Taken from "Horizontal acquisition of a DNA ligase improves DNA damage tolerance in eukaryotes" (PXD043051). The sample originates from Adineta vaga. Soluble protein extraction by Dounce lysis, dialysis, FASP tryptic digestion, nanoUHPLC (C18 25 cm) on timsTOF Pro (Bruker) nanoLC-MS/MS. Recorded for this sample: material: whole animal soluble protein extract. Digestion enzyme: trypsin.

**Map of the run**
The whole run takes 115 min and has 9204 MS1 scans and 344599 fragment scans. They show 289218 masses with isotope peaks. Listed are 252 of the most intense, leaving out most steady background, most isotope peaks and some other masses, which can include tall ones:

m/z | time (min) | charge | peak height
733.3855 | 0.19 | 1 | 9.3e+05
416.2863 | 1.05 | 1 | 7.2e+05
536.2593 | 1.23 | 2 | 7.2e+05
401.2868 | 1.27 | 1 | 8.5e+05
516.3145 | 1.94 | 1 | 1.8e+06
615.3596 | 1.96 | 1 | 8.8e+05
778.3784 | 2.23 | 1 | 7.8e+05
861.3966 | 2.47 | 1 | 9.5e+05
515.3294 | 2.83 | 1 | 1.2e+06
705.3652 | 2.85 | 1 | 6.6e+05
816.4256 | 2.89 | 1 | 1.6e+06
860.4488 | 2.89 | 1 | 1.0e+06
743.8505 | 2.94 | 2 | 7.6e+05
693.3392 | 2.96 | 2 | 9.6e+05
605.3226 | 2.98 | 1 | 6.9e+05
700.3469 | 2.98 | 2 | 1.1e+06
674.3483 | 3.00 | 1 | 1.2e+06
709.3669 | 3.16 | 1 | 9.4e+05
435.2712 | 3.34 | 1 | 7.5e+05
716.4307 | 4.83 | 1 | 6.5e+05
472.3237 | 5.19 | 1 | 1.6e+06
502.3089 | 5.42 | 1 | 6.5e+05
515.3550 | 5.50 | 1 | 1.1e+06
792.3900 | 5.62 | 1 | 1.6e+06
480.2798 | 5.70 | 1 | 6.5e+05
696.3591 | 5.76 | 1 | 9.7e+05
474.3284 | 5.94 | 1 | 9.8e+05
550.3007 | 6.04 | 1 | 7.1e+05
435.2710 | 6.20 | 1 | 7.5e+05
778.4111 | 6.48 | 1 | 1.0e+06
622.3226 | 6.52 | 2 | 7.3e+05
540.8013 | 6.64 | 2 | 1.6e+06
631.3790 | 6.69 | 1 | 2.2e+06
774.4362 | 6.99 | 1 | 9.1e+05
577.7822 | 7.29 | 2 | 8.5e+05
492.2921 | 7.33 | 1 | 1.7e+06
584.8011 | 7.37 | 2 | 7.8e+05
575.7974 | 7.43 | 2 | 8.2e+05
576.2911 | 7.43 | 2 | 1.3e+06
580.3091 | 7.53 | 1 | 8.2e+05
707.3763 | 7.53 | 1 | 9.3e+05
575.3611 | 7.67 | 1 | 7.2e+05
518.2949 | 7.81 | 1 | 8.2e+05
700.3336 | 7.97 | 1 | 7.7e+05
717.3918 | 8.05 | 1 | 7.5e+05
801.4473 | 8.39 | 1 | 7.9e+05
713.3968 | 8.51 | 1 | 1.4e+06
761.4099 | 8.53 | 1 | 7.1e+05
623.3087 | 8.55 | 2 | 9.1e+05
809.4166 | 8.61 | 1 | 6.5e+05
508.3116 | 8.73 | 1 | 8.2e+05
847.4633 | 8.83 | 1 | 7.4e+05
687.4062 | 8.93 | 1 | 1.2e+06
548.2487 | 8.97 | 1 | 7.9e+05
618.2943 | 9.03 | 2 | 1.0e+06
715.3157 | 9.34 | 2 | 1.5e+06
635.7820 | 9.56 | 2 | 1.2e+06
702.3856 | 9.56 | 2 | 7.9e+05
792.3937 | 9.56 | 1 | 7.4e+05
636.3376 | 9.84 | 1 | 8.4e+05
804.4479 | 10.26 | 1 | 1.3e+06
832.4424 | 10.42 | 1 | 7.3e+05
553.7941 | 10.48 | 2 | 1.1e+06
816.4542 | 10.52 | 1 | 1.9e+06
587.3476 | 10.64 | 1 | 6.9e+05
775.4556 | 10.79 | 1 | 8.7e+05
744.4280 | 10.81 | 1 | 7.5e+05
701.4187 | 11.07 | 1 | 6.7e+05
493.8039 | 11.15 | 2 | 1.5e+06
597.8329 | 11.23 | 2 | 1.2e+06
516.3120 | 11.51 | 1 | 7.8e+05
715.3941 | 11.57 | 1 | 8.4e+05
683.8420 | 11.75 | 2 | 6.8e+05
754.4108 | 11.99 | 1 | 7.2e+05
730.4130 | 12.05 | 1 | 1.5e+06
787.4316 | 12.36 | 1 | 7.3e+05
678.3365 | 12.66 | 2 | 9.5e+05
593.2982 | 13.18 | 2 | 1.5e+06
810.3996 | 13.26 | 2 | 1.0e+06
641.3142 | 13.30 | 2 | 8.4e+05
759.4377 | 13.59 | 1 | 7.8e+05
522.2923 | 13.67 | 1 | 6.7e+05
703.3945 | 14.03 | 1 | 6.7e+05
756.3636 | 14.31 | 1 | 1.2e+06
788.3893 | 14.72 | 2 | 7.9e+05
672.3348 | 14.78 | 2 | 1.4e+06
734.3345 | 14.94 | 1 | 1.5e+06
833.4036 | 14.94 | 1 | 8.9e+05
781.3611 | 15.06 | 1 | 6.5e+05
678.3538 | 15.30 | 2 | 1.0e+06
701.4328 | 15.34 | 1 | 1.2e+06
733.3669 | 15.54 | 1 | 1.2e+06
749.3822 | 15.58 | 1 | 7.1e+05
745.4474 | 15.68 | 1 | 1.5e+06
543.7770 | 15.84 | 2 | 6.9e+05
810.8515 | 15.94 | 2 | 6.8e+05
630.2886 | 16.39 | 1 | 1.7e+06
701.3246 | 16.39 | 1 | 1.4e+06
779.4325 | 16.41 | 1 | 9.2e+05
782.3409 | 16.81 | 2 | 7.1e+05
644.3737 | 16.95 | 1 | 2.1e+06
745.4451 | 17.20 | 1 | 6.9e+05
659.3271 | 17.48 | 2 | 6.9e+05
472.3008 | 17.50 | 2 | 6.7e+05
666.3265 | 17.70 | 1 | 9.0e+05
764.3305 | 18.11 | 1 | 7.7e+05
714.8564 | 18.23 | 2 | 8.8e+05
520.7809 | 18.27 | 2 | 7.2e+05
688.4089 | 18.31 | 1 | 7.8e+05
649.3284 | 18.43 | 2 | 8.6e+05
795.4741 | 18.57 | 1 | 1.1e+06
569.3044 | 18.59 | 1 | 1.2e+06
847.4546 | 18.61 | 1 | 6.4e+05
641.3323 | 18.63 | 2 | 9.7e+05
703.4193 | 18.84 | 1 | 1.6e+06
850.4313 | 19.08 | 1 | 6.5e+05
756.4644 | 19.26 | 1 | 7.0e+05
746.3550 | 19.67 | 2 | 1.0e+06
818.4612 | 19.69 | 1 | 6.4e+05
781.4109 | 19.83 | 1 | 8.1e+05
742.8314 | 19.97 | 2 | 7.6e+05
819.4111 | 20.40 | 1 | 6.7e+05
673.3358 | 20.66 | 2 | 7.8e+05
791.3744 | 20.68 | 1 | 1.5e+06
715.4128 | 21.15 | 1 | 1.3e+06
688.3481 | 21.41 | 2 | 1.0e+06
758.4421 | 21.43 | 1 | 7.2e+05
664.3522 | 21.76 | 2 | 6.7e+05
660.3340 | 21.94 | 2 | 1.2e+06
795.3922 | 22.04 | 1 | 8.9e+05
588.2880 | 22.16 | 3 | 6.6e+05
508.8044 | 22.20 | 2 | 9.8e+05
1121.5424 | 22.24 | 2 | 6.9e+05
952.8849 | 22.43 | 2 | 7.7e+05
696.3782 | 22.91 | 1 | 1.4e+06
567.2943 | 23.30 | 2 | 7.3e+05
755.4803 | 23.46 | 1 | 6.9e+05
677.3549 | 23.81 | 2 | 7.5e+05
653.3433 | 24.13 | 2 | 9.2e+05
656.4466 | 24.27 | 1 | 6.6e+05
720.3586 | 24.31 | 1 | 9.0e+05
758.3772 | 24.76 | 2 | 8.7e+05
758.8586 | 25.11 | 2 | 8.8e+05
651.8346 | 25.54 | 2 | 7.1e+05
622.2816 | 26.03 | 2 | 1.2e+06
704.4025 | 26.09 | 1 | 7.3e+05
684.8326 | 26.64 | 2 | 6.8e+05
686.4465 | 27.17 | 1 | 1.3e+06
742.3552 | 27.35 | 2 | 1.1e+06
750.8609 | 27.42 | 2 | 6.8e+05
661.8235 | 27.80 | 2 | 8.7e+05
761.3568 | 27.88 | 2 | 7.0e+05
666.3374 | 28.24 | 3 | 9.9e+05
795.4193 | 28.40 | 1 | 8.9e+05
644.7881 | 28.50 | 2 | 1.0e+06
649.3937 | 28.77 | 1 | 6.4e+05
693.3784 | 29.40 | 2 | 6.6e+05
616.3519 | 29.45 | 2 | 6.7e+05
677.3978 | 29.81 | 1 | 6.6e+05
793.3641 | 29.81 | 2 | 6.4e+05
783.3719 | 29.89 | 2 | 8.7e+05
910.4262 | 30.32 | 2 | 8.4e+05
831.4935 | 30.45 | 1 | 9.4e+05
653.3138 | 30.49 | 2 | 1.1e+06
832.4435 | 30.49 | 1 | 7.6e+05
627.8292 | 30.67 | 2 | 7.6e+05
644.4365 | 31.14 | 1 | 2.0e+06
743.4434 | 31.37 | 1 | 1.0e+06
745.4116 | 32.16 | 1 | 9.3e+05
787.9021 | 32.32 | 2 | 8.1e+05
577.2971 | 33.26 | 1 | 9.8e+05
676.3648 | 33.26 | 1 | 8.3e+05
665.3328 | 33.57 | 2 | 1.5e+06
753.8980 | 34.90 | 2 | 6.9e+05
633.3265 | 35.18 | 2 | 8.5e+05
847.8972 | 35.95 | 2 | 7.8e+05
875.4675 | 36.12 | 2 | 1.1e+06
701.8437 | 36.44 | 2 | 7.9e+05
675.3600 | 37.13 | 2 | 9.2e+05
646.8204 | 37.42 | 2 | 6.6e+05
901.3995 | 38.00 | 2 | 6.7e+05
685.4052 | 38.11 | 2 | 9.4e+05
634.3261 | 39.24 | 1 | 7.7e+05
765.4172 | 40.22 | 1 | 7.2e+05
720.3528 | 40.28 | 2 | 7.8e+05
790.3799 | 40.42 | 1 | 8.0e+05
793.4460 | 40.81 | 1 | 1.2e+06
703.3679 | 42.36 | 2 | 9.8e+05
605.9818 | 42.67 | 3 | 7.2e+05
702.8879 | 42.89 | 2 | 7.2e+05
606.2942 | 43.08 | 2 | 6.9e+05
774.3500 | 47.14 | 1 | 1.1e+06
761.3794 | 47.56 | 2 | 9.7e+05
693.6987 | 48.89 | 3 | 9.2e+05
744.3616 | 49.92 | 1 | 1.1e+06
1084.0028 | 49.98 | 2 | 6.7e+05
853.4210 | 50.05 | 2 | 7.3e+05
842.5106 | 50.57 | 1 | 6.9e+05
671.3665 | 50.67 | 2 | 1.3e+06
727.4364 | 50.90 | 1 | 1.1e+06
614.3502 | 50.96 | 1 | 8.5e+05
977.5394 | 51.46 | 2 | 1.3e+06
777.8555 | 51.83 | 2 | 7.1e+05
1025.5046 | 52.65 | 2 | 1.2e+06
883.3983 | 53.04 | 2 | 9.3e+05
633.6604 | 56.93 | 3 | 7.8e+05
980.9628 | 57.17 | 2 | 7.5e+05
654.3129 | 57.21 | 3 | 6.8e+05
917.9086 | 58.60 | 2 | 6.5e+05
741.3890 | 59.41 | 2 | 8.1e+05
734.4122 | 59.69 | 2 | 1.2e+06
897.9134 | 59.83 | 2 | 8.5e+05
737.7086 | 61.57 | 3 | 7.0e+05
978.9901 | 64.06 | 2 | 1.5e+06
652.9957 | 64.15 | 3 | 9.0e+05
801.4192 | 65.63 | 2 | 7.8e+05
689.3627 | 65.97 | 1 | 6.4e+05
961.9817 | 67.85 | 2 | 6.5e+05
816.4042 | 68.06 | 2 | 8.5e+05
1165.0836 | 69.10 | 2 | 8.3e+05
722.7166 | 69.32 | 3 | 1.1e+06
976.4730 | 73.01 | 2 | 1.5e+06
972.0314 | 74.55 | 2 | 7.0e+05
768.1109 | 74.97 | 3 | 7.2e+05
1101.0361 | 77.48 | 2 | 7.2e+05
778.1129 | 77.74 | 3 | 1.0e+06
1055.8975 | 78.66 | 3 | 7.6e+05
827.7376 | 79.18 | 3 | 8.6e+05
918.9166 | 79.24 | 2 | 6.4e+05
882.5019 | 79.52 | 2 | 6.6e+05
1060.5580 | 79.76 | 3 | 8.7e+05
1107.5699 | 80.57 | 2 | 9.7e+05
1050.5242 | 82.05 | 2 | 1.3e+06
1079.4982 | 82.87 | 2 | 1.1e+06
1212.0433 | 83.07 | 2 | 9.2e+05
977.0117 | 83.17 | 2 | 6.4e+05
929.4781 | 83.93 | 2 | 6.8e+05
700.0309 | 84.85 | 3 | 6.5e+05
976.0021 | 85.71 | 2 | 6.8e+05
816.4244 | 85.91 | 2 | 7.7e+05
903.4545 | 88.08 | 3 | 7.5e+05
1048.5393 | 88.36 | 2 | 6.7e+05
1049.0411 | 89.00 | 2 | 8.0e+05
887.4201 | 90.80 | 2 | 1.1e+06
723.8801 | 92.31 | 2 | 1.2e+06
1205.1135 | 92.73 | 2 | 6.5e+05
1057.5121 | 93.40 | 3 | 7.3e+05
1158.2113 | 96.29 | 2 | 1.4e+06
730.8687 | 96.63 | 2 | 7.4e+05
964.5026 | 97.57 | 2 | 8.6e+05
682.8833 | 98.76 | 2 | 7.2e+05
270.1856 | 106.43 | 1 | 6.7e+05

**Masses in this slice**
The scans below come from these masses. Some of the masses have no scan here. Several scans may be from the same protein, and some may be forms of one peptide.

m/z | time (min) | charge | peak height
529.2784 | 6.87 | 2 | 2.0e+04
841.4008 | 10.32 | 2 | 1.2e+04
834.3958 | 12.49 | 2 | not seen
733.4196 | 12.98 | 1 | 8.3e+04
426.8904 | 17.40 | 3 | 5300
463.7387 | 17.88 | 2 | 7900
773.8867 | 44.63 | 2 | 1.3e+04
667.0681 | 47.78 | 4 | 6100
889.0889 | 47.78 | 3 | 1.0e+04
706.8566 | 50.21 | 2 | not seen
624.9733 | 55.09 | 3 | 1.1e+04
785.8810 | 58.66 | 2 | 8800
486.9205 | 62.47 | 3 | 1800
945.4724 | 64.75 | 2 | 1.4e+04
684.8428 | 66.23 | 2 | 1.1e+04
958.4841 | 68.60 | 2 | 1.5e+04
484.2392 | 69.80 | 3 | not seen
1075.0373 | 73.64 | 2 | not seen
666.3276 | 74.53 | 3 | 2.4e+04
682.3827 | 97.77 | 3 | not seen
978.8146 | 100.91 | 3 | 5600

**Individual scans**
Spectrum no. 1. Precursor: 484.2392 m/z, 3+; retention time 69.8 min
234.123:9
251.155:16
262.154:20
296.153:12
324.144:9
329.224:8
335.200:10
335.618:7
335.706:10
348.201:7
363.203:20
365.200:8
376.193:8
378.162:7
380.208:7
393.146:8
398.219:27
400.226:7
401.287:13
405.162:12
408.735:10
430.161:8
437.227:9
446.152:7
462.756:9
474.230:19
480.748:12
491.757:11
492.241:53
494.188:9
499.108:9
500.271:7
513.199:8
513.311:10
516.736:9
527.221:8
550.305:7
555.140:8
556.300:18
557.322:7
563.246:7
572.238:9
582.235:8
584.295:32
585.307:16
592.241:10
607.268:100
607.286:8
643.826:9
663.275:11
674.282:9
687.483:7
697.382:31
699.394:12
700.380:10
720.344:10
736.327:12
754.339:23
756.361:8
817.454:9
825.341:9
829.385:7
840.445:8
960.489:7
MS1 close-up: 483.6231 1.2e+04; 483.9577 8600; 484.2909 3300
What each peak is: 262.154: y2 +SR, 363.203: y3 +T, 492.241: y4 +E, 607.268: y5 +D, 754.339: y6 +F, 398.219: b3 +FLH, 584.295: b4 +W, 697.382: b5 +L, 474.230: y4-H2O, 736.327: y6-H2O, 380.208: b3-H2O, 556.300: a4, 296.153: internal HW-CO, 324.144: internal HW, 437.227: internal LHW
Rank 1: FLHWLFDETSR [firm]

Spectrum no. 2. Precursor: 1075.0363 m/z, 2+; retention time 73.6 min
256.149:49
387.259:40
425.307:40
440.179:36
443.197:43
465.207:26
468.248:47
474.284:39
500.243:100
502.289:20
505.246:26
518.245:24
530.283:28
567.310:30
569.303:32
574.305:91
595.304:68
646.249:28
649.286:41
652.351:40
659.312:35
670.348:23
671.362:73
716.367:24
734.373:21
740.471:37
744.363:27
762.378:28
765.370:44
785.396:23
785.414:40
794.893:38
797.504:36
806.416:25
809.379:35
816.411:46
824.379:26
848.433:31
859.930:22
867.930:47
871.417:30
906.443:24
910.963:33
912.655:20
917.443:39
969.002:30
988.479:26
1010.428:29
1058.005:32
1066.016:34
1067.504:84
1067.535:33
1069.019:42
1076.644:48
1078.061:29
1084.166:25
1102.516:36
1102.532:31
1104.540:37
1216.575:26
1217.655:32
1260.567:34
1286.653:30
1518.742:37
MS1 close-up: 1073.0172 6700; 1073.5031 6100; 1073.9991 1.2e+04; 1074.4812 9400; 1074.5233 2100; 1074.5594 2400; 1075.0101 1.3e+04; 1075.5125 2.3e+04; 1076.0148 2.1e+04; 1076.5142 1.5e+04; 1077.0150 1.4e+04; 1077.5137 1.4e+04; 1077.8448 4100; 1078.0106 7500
What each peak is: 574.305: y4, 671.362: y5 +P, 988.479: y8 +STE, 1102.532: y9 +N, 1286.653: y11 +AL, 1518.742: y13 +MT, 816.411: y14 2+ +L, 859.930: y15 2+ +S, 518.245: b5, 762.378: b7 +LM, 500.243: b5-H2O, 744.363: b7-H2O, 734.373: a7, 1066.016: precursor-H2O 2+, 465.207: internal TEPH
Rank 1: ESLTSLMTALNSTEPHYVR [firm]

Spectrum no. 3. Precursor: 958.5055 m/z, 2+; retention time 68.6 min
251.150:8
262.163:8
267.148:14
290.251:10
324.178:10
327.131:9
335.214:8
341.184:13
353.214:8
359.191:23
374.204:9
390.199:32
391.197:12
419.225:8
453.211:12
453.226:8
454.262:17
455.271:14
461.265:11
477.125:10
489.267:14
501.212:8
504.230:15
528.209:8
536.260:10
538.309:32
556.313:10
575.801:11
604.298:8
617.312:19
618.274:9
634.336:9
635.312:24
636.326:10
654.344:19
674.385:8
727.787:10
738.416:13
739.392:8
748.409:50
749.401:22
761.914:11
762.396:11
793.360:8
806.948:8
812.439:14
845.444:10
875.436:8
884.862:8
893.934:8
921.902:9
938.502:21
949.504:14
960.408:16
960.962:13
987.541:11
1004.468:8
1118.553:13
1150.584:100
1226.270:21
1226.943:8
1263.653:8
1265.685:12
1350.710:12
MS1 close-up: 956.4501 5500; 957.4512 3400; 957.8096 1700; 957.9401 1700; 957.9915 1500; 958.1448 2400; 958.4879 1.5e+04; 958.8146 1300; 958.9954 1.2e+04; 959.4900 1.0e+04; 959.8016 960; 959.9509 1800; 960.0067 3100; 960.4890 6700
What each peak is: 390.199: y4, 489.267: y5 +V, 938.502: y10, 1150.584: y12 +PD, 575.801: y12 2+, 1263.653: y13 +I, 1350.710: y14 +S, 453.211: b4, 635.312: b6-H2O, 748.409: b7-H2O, 845.444: b8-H2O, 267.148: a2, 949.504: precursor-H2O 2+, 327.131: internal PDGG, 359.191: internal TGLS, 419.225: internal FTGL
Rank 1: FFTGLSIPDGGVHVVGGEK [good]

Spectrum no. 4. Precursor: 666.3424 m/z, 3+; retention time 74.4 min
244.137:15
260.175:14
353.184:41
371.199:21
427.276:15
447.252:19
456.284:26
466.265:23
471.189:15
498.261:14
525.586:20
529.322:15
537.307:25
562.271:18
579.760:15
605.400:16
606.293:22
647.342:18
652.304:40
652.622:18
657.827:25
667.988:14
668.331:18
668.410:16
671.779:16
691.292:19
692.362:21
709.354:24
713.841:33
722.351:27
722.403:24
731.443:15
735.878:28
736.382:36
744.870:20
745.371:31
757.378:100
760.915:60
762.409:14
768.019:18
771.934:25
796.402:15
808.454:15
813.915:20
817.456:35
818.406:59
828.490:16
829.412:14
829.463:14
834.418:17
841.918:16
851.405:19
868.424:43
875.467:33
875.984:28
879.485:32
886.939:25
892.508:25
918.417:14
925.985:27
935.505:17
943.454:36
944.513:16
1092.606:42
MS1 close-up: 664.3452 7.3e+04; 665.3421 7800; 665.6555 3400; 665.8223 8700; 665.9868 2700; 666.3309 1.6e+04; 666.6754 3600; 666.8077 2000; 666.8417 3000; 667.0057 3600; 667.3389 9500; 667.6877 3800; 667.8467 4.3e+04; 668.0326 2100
What each peak is: 868.424: y7, 657.827: y11 2+, 757.378: y13 2+ +AQ, 813.915: y14 2+ +I, 371.199: b3 +EQL, 736.382: y6-H2O, 851.405: y7-NH3, 925.985: y16-NH3 2+, 353.184: b3-H2O, 466.265: b4-H2O, 537.307: b5-H2O
Rank 1: EQLIAQFDALNAELEHR [fair]; EQLLAQFDALNAELEHR [speculative]

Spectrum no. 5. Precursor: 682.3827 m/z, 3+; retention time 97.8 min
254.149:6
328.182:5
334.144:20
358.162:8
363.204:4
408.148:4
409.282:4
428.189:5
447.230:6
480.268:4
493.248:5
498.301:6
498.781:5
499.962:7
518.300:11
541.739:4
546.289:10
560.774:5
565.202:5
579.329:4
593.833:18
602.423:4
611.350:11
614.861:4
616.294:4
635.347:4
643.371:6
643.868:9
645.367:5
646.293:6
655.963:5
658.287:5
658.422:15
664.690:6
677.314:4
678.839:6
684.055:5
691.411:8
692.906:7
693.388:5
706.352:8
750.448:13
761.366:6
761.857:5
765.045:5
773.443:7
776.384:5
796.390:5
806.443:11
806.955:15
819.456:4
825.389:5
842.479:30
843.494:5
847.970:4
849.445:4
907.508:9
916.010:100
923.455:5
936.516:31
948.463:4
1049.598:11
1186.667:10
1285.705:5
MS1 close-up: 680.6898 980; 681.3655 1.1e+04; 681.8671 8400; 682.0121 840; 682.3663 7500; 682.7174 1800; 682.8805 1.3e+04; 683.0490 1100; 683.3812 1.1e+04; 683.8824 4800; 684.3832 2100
What each peak is: 658.422: y5, 773.443: y6 +D, 936.516: y7 +Y, 1049.598: y8 +L, 1186.667: y9 +H, 593.833: y9 2+, 1285.705: y10 +V, 643.371: y10 2+, 692.906: y11 2+ +V, 806.955: y13 2+ +DL, 842.479: y14 2+ +A, 916.010: y15 2+ +F, 498.781: b9 2+, 907.508: y15-NH3 2+, 358.162: internal DEI
Rank 1: TIFADLVVHLYDEILKR [firm]

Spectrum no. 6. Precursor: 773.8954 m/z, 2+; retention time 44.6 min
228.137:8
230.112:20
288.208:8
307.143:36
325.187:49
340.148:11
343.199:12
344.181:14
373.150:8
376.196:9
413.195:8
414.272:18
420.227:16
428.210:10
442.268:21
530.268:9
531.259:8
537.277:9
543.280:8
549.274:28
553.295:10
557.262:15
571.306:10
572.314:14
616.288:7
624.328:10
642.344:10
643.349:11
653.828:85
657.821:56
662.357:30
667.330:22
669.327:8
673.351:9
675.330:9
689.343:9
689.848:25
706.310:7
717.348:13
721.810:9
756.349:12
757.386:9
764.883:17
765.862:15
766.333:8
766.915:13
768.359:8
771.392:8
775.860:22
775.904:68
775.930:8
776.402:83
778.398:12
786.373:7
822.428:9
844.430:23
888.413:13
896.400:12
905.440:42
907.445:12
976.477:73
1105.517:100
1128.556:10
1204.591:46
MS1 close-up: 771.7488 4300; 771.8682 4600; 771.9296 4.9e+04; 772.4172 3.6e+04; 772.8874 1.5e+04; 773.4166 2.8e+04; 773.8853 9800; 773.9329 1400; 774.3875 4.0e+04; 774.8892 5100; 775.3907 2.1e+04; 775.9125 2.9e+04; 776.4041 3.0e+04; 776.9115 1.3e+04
What each peak is: 307.143: y2 +C[Carbamidomethyl]K, 420.227: y3 +L, 549.274: y4 +E, 662.357: y5 +L, 776.402: y6 +N, 905.440: y7 +E, 976.477: y8 +A, 1105.517: y9 +E, 1204.591: y10 +V, 717.348: y12 2+ +TQ, 343.199: b3 +LTQ, 442.268: b4 +V, 571.306: b5 +E, 642.344: b6 +A, 771.392: b7 +E, 531.259: y4-H2O, 888.413: y7-NH3, 657.821: y11-H2O 2+, 325.187: b3-H2O, 553.295: b5-H2O, 624.328: b6-H2O, 414.272: a4, 764.883: precursor-H2O 2+, 230.112: internal TQ
Rank 1: LTQVEAENLELC[Carbamidomethyl]K [firm]

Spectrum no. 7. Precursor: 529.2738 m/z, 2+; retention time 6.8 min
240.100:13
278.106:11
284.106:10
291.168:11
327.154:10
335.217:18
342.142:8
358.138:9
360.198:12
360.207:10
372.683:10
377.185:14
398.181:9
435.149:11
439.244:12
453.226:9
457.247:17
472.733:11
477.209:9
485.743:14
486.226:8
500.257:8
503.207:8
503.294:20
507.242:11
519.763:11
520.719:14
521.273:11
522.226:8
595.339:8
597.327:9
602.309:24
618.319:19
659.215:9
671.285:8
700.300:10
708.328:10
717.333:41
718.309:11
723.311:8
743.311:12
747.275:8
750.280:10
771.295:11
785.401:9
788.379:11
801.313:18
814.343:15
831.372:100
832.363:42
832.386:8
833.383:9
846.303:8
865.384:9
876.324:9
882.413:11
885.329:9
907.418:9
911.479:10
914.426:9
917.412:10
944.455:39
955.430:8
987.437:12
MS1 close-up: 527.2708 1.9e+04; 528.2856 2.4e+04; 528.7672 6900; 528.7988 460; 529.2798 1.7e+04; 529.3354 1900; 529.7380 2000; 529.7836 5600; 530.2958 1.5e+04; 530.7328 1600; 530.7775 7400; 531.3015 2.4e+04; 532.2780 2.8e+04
What each peak is: 360.198: y3 +GQR, 602.309: y5 +QN, 717.333: y6 +D, 831.372: y7 +N, 944.455: y8 +L, 472.733: y8 2+, 700.300: y6-NH3, 814.343: y7-NH3, 358.138: internal NDQ
Rank 1: ILNDQNGQR [good]

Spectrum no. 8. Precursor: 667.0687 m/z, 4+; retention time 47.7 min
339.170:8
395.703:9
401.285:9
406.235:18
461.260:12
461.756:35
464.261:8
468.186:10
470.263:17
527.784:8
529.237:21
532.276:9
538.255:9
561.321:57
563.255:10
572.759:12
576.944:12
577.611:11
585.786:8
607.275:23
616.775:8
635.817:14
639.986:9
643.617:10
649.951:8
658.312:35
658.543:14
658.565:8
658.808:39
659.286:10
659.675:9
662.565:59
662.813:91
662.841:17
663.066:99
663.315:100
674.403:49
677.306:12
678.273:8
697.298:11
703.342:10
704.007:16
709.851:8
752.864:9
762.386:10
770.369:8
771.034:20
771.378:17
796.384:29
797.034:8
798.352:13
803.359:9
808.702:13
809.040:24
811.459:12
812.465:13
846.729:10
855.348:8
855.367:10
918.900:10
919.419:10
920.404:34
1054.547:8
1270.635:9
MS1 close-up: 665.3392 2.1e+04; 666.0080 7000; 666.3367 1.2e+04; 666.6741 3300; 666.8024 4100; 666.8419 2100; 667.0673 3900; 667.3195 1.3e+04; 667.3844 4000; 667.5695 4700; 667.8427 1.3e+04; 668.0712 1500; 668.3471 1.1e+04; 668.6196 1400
What each peak is: 401.285: y3 +IIR, 561.321: y4 +C[Carbamidomethyl], 674.403: y5 +L, 811.459: y6 +H, 406.235: y6 2+, 470.263: y7 2+ +Q, 1054.547: y8 +D, 527.784: y8 2+, 1270.635: y10 +TD, 635.817: y10 2+, 752.864: y12 2+ +SF, 796.384: y13 2+ +S, 576.944: y14 3+ +H, 703.342: y17 3+ +HLE, 770.369: y19 3+ +SN, 808.702: y20 3+ +D, 461.756: y7-NH3 2+, 339.170: b3-H2O, 677.306: b6-H2O, 678.273: b6-NH3, 395.703: b7-H2O 2+, 919.419: b8-H2O, 920.404: b8-NH3, 529.237: b9-NH3 2+, 572.759: b10-NH3 2+, 855.348: b15-NH3 2+, 918.900: b16-H2O 2+, 662.565: precursor-H2O 4+, 662.813: precursor-NH3 4+, 663.066: precursor-NH3 4+ isotope, 663.315: precursor-NH3 4+ 2nd isotope, 809.040: y20 3+ isotope
Rank 1: QLDSNHLEHSSFTDDQHLC[Carbamidomethyl]IIR [firm]

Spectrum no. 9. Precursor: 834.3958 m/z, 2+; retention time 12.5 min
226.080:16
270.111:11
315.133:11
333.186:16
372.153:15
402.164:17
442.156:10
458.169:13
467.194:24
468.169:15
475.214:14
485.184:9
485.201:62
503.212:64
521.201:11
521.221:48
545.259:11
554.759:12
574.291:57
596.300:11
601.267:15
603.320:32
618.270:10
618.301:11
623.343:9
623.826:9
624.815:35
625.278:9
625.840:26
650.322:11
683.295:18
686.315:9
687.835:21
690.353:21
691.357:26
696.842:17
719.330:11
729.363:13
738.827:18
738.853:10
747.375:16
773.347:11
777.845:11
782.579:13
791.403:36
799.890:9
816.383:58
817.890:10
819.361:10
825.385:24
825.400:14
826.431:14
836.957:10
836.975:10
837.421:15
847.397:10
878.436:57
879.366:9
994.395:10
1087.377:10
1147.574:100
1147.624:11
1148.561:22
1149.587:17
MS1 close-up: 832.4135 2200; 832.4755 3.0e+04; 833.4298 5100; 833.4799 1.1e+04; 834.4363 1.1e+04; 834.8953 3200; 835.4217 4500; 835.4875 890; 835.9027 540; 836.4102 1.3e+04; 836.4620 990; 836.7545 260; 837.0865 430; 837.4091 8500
What each peak is: nothing assigned
Rank 1: no reliable match

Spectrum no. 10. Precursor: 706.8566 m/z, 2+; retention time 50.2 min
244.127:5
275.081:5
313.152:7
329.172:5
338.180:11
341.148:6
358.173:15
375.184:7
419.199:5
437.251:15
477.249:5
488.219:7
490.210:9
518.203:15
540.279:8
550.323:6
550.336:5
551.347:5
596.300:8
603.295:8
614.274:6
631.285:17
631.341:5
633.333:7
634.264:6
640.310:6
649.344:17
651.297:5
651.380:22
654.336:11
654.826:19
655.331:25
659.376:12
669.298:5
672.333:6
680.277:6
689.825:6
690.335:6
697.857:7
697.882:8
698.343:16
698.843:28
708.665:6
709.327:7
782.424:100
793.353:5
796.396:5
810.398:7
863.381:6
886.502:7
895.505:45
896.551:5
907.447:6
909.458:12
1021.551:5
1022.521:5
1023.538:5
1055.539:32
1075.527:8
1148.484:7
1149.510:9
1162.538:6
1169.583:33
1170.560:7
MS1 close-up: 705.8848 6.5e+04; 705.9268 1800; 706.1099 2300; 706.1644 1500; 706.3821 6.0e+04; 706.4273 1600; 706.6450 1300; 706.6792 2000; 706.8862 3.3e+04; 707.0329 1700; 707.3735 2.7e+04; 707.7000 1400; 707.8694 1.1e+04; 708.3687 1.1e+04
What each peak is: 338.180: y2 +YR, 437.251: y3 +V, 550.336: y4 +L, 651.380: y5 +T, 782.424: y6 +M, 895.505: y7 +I, 1055.539: y8 +C[Carbamidomethyl], 1169.583: y9 +N, 649.344: y10 2+ +K, 244.127: b2 +DK, 358.173: b3 +N, 518.203: b4 +C[Carbamidomethyl], 631.285: b5 +I, 863.381: b7 +MT, 1075.527: b9 +LV, 341.148: b3-NH3, 490.210: a4, 603.295: a5, 697.857: precursor-H2O 2+, 698.343: precursor-NH3 2+, 275.081: internal NC[Carbamidomethyl]
Rank 1: DKNC[Carbamidomethyl]IMTLVYR [firm]

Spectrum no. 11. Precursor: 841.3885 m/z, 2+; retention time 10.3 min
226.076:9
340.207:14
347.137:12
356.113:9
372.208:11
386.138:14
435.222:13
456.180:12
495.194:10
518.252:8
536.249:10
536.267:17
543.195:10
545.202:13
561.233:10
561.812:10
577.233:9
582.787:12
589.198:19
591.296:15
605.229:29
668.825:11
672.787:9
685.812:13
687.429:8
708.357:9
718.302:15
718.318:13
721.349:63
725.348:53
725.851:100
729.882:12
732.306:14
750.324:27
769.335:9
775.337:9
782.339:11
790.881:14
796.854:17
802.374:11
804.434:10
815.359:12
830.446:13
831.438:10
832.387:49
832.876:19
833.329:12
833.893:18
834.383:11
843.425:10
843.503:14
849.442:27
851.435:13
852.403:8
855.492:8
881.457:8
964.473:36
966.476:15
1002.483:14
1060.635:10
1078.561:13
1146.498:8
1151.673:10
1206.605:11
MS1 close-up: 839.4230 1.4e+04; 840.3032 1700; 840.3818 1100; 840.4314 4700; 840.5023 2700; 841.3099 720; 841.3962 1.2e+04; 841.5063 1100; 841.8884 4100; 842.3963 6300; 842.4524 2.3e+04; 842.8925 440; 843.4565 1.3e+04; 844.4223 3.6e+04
What each peak is: 435.222: y4, 536.267: y5 +T, 721.349: y7 +GQ, 849.442: y8 +K, 964.473: y9 +D, 1206.605: y11 +EL, 725.348: y13 2+ +NE, 347.137: b3 +TMN, 605.229: b5 +EE, 718.302: b6 +L, 833.329: b7 +D, 1146.498: b10 +KGQ, 518.252: y5-H2O, 831.438: y8-H2O, 782.339: y14-NH3 2+, 672.787: b12-NH3 2+, 577.233: a5, 832.387: precursor-H2O 2+, 832.876: precursor-NH3 2+
Rank 1: TMNEELDKGQTNSSK [firm]

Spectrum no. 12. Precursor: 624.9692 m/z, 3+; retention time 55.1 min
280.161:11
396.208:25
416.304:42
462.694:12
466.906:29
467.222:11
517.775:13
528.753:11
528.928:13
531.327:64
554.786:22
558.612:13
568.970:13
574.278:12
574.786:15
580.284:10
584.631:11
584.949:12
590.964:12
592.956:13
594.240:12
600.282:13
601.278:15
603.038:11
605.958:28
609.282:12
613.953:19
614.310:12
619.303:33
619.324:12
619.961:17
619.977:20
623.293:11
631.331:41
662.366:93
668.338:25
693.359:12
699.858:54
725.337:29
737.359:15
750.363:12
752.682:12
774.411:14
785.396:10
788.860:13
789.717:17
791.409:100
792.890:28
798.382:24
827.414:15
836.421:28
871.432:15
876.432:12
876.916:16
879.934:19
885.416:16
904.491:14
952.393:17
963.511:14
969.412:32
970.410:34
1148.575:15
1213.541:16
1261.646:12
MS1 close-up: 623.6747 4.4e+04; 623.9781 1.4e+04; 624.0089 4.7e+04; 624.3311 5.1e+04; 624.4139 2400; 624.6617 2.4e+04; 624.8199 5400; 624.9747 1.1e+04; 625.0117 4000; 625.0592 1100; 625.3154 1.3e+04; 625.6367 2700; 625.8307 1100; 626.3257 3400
What each peak is: 416.304: y3 +KLR, 531.327: y4 +D, 662.366: y5 +M, 791.409: y6 +E, 396.208: y6 2+, 904.491: y7 +L, 1148.575: y9 +DE, 574.786: y9 2+, 1261.646: y10 +L, 631.331: y10 2+, 699.858: y11 2+ +H, 792.890: y12 2+ +W, 836.421: y13 2+ +S, 879.934: y14 2+ +S, 725.337: b6, 969.412: b8 +DE, 827.414: y13-H2O 2+, 871.432: y14-NH3 2+, 594.240: b5-H2O, 952.393: b8-NH3, 619.303: precursor-NH3 3+, 970.410: b8 isotope
Rank 1: NSSWHLDELEMDKLR [firm]

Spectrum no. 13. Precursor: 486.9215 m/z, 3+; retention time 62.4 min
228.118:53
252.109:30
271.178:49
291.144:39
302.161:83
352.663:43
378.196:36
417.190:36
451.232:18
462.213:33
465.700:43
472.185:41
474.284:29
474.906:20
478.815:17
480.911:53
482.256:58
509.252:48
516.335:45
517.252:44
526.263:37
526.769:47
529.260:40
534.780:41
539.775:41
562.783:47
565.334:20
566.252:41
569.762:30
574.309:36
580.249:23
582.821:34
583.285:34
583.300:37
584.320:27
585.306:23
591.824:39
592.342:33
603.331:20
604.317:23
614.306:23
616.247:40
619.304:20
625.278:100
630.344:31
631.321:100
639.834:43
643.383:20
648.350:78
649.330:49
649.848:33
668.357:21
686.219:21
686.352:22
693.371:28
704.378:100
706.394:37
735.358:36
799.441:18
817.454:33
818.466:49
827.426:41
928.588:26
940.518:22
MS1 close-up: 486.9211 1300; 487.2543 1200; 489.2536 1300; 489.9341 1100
What each peak is: 474.284: y3 +WLR, 603.331: y4 +E, 302.161: y4 2+, 704.378: y5 +T, 817.454: y6 +L, 534.780: y8 2+ +NH, 648.350: y10 2+ +NL, 378.196: b6 2+, 271.178: y2-NH3, 585.306: y4-H2O, 686.352: y5-H2O, 799.441: y6-H2O, 526.263: y8-NH3 2+, 582.821: y9-NH3 2+, 639.834: y10-NH3 2+, 625.278: b5-NH3, 480.911: precursor-H2O 3+, 526.769: y8-NH3 2+ isotope
Rank 1: YNLNHLTEWLR [firm]

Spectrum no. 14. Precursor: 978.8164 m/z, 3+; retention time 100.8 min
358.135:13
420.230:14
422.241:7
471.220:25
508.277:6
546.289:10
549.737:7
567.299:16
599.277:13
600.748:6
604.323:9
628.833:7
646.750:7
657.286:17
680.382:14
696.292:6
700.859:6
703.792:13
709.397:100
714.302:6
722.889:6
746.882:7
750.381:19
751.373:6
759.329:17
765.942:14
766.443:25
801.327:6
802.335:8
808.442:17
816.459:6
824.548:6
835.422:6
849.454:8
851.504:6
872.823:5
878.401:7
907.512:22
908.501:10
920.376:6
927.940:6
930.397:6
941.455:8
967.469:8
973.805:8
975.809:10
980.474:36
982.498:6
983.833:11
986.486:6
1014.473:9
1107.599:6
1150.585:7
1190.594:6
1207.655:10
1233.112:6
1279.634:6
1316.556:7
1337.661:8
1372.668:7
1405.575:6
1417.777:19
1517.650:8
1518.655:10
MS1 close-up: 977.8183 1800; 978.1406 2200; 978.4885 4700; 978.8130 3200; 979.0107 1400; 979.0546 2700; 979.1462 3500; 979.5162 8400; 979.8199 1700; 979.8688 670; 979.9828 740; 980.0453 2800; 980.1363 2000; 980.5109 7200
What each peak is: 420.230: y3 +LC[Carbamidomethyl]K, 567.299: y4 +F, 680.382: y5 +L, 808.442: y6 +Q, 907.512: y7 +V, 1207.655: y10 +TQA, 604.323: y10 2+, 1417.777: y12 +PL, 709.397: y12 2+, 765.942: y13 2+ +L, 358.135: b3 +DQN, 471.220: b4 +L, 599.277: b5 +Q, 714.302: b6 +D, 801.327: b7 +S, 1517.650: b14, 1337.661: y24-NH3 2+, 696.292: b6-H2O, 766.443: y13 2+ isotope, 1518.655: b14 isotope
Rank 1: DQNLQDSGASDC[Carbamidomethyl]LLPLTQAVQLFLC[Carbamidomethyl]K [firm]

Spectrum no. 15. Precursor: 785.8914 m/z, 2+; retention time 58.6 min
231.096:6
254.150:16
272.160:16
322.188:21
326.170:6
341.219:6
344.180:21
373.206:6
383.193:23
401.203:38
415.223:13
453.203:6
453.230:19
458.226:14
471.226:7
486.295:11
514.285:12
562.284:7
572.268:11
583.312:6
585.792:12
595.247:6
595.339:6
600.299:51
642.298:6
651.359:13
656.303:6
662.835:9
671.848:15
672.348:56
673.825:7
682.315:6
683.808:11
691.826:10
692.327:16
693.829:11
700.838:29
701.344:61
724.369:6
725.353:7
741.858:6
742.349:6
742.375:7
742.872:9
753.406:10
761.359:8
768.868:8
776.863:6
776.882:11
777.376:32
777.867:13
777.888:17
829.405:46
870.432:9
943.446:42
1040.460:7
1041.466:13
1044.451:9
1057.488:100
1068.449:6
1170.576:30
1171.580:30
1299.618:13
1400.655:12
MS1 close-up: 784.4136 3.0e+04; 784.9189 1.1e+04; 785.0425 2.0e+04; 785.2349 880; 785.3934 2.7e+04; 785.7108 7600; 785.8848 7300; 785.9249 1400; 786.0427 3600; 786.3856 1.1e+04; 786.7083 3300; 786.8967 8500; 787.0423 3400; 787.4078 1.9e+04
What each peak is: 322.188: y2 +FR, 453.230: y3 +M, 600.299: y4 +F, 701.344: y5 +T, 829.405: y6 +Q, 943.446: y7 +N, 1057.488: y8 +N, 1170.576: y9 +L, 585.792: y9 2+, 1299.618: y10 +E, 1400.655: y11 +T, 700.838: y11 2+, 272.160: b3 +AVT, 401.203: b4 +E, 514.285: b5 +L, 742.375: b7 +NN, 870.432: b8 +Q, 1040.460: y8-NH3, 691.826: y11-H2O 2+, 692.327: y11-NH3 2+, 741.858: y12-NH3 2+, 254.150: b3-H2O, 383.193: b4-H2O, 724.369: b7-H2O, 725.353: b7-NH3, 373.206: a4, 486.295: a5, 776.882: precursor-H2O 2+, 777.376: precursor-NH3 2+, 231.096: internal TE, 326.170: internal TEL-H2O, 344.180: internal TEL, 458.226: internal TELN, 1171.580: y9 isotope
Rank 1: AVTELNNQTFMFR [firm]

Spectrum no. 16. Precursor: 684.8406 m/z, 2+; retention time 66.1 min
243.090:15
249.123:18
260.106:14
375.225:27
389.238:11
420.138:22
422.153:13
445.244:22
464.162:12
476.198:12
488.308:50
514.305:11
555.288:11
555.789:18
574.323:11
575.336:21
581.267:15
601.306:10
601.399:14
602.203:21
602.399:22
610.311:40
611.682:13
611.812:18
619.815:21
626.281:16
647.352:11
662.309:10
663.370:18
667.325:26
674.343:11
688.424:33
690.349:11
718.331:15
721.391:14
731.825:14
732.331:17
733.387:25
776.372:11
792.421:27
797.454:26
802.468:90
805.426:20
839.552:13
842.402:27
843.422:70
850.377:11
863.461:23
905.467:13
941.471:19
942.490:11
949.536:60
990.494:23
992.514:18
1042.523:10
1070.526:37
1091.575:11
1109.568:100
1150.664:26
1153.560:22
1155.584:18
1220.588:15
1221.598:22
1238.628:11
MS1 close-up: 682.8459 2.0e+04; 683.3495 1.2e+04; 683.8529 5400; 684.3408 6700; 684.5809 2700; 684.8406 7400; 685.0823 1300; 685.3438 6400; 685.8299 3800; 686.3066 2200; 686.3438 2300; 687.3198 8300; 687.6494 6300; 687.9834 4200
What each peak is: 375.225: y3 +DIK, 488.308: y4 +L, 601.399: y5 +L, 688.424: y6 +S, 802.468: y7 +N, 949.536: y8 +F, 1109.568: y9 +C[Carbamidomethyl], 555.288: y9 2+, 260.106: b2 +MQ, 420.138: b3 +C[Carbamidomethyl], 1220.588: y10-NH3, 610.311: y10-H2O 2+, 422.153: internal C[Carbamidomethyl]FN
Rank 1: MQC[Carbamidomethyl]FNSLLDIK [firm]
Looks chimeric with: EFVEAAFQEIGK (2+, m/z 684.35): 574.323: y5, 721.391: y6, 792.421: y7, 863.461: y8, 1091.575: y10

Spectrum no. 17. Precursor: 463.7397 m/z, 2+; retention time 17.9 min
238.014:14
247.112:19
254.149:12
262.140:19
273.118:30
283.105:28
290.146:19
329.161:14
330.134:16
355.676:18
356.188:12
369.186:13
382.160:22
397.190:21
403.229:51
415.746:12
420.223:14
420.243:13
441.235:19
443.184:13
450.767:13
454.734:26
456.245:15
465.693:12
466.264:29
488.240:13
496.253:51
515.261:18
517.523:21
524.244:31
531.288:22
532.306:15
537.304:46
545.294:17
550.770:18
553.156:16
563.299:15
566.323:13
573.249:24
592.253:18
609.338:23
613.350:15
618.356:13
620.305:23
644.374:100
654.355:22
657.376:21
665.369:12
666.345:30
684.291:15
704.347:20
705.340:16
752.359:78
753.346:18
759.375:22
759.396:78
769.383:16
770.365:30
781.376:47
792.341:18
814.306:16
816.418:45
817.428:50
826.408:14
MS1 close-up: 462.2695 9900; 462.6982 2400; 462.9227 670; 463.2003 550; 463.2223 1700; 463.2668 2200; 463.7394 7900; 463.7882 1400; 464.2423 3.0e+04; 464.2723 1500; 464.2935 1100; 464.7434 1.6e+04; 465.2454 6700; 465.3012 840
What each peak is: nothing assigned
Rank 1: no confident match

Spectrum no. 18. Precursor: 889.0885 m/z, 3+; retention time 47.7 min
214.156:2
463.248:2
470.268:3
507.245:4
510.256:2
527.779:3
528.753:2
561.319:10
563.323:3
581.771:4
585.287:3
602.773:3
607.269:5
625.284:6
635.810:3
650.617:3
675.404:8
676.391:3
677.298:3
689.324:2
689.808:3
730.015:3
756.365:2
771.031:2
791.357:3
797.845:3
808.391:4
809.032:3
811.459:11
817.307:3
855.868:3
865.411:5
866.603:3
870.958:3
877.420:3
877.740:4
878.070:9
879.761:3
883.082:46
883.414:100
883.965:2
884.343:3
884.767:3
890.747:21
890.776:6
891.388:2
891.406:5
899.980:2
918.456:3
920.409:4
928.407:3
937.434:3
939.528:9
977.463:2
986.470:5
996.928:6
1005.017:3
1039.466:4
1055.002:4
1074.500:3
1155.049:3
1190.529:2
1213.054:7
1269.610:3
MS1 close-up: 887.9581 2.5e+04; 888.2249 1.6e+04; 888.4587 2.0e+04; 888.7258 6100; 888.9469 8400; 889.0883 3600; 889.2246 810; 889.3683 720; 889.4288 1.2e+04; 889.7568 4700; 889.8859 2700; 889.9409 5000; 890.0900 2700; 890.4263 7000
Same neutral mass as scan 8, in a different charge state and at about the same time. The peaks in common include that scan's y4, y6, y7 2+, y8 2+ and y10 2+.
What each peak is: 561.319: y4, 811.459: y6 +HL, 939.528: y7 +Q, 470.268: y7 2+, 527.779: y8 2+ +D, 585.287: y9 2+ +D, 635.810: y10 2+ +T, 1155.049: y19 2+, 808.391: b7, 937.434: b8 +E, 1074.500: b9 +H, 977.463: y16-NH3 2+, 677.298: b6-H2O, 791.357: b7-NH3, 920.409: b8-NH3, 528.753: b9-H2O 2+, 689.324: b12-H2O 2+, 689.808: b12-NH3 2+, 797.845: b14-NH3 2+, 214.156: a2, 883.082: precursor-H2O 3+, 883.414: precursor-NH3 3+
Rank 1: QLDSNHLEHSSFTDDQHLC[Carbamidomethyl]IIR [good]

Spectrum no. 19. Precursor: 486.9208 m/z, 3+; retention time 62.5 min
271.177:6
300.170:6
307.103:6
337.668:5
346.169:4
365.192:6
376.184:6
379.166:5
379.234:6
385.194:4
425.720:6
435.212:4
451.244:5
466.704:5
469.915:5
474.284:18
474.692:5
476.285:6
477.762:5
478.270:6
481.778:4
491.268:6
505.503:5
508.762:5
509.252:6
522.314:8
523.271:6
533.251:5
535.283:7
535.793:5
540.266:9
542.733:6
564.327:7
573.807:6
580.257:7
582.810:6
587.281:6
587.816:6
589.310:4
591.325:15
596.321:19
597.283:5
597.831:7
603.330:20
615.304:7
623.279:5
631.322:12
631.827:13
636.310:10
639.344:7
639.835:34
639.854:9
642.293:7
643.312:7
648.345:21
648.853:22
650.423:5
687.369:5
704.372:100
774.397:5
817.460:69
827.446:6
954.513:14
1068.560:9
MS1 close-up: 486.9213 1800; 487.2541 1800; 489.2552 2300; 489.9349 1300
Same precursor as scan 13 and at about the same time. The peaks in common include that scan's y3, y4, y5, y6 and y10 2+.
What each peak is: 474.284: y3 +WLR, 603.330: y4 +E, 704.372: y5 +T, 817.460: y6 +L, 954.513: y7 +H, 477.762: y7 2+, 1068.560: y8 +N, 591.325: y9 2+ +L, 648.345: y10 2+ +N, 642.293: b5, 271.177: y2-NH3, 582.810: y9-NH3 2+, 639.344: y10-H2O 2+, 639.835: y10-NH3 2+, 300.170: internal WL, 365.192: internal LNH, 648.853: y10 2+ isotope
Rank 1: YNLNHLTEWLR [firm]

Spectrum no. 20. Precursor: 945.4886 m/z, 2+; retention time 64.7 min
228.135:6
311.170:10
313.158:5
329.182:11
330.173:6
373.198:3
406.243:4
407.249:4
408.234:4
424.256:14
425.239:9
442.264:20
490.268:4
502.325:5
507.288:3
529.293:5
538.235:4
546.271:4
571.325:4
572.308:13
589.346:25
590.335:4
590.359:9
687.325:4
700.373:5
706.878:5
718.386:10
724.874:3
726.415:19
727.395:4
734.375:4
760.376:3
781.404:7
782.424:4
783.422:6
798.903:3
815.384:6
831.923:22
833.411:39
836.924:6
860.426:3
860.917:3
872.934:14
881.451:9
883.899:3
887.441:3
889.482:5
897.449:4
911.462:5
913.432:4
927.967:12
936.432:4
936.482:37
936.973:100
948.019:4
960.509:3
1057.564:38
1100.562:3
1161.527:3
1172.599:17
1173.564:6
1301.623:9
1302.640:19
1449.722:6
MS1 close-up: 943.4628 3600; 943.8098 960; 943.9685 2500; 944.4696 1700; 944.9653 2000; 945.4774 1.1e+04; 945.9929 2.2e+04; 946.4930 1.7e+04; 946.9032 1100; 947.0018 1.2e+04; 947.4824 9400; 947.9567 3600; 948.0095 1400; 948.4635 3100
What each peak is: 502.325: y4, 726.415: y6 +HS, 889.482: y7 +Y, 960.509: y8 +A, 1057.564: y9 +P, 529.293: y9 2+, 1172.599: y10 +D, 781.404: y13 2+ +LFE, 831.923: y14 2+ +T, 881.451: y15 2+ +V, 228.135: b2 +QV, 329.182: b3 +T, 442.264: b4 +L, 589.346: b5 +F, 718.386: b6 +E, 833.411: b7 +D, 1301.623: b11, 872.934: y15-NH3 2+, 311.170: b3-H2O, 424.256: b4-H2O, 425.239: b4-NH3, 571.325: b5-H2O, 572.308: b5-NH3, 700.373: b6-H2O, 815.384: b7-H2O, 913.432: b8-NH3, 798.903: b14-H2O 2+, 936.482: precursor-H2O 2+, 936.973: precursor-NH3 2+
Rank 1: QVTLFEDPAYHSLIEK [firm]

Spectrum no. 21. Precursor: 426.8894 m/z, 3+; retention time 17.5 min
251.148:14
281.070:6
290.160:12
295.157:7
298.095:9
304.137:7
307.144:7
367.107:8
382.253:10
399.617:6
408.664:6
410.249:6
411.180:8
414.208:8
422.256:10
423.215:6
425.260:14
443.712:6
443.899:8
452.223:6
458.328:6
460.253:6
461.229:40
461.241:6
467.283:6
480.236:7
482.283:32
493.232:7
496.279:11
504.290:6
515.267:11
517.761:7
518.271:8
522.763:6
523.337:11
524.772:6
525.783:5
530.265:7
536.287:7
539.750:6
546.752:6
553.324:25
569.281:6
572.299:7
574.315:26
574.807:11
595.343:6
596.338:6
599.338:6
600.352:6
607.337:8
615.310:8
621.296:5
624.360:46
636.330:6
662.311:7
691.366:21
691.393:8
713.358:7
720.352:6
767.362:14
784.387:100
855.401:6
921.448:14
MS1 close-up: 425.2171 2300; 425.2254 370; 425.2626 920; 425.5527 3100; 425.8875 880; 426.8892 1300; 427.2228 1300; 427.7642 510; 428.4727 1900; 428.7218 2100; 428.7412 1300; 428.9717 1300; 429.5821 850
What each peak is: 425.260: y3 +LHR, 482.283: y4 +G, 553.324: y5 +A, 624.360: y6 +A, 784.387: y7 +C[Carbamidomethyl], 921.448: y8 +H, 461.229: y8 2+, 517.761: y9 2+ +I, 574.315: y10 2+ +I, 295.157: y2-NH3, 536.287: y5-NH3, 607.337: y6-NH3, 767.362: y7-NH3, 298.095: internal HC[Carbamidomethyl], 411.180: internal IHC[Carbamidomethyl]
Rank 1: MIIHC[Carbamidomethyl]AAGLHR [firm]

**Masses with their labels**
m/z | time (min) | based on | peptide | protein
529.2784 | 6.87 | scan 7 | ILNDQNGQR | RRM domain-containing protein (A0A814VU49)
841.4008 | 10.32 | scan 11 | TMNEELDKGQTNSSK | Myosin V-like protein (D4NWD9)
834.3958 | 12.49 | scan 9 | unknown | -
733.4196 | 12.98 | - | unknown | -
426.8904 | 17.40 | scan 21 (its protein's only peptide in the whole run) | MIIHC[Carbamidomethyl]AAGLHR | Tyrosine specific protein phosphatases domain-containing protein (A0A814WRL7) (rests on one peptide)
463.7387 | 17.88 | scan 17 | unknown | -
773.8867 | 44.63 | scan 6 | LTQVEAENLELC[Carbamidomethyl]K | Myosin V-like protein (D4NWD9)
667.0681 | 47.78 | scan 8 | QLDSNHLEHSSFTDDQHLC[Carbamidomethyl]IIR | Translation initiation factor eIF2B subunit epsilon (A0A813S4P7)
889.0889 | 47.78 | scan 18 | QLDSNHLEHSSFTDDQHLC[Carbamidomethyl]IIR | Translation initiation factor eIF2B subunit epsilon (A0A813S4P7)
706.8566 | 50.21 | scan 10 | DKNC[Carbamidomethyl]IMTLVYR | Translation initiation factor eIF2B subunit epsilon (A0A813S4P7)
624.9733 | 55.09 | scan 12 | NSSWHLDELEMDKLR | Myosin V-like protein (D4NWD9)
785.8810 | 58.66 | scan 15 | AVTELNNQTFMFR | a variant or close relative of RRM domain-containing protein (A0A814VU49)
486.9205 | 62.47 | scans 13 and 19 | YNLNHLTEWLR | Myosin V-like protein (D4NWD9)
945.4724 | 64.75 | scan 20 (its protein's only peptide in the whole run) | QVTLFEDPAYHSLIEK | Serine/threonine-protein phosphatase (A0A814K7H2) (rests on one peptide)
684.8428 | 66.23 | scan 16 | MQC[Carbamidomethyl]FNSLLDIK | RRM domain-containing protein (A0A814VU49)
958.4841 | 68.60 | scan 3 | FFTGLSIPDGGVHVVGGEK | RRM domain-containing protein (A0A814VU49)
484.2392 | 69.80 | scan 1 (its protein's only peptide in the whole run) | FLHWLFDETSR | Derlin (A0A814LMA5) (rests on one peptide)
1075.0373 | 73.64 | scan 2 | ESLTSLMTALNSTEPHYVR | Myosin V-like protein (D4NWD9)
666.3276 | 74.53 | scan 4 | EQLIAQFDALNAELEHR (I or L uncertain) | Myosin V-like protein (D4NWD9)
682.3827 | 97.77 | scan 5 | TIFADLVVHLYDEILKR | Myosin V-like protein (D4NWD9)
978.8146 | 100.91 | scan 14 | DQNLQDSGASDC[Carbamidomethyl]LLPLTQAVQLFLC[Carbamidomethyl]K | Myosin V-like protein (D4NWD9)

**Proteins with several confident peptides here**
- Scans 2, 4, 5, 6, 11, 12, 13, 14 and 19: 8 peptides of Myosin V-like protein (D4NWD9, Adineta vaga). These scans cover residues 629-647, 1151-1165, 1172-1186, 1206-1222, 1289-1301, 1534-1550 and 1655-1691 of its 1796 residues.
- Scans 3, 7, 15 and 16: 4 peptides of RRM domain-containing protein (XAT740_LOCUS23227, A0A814VU49, Adineta ricciae) or of its close relatives.
- Scans 8, 10 and 18: 2 peptides of Translation initiation factor eIF2B subunit epsilon (EDS130_LOCUS4293, A0A813S4P7, Adineta ricciae). These scans cover residues 152-184 of its 822 residues.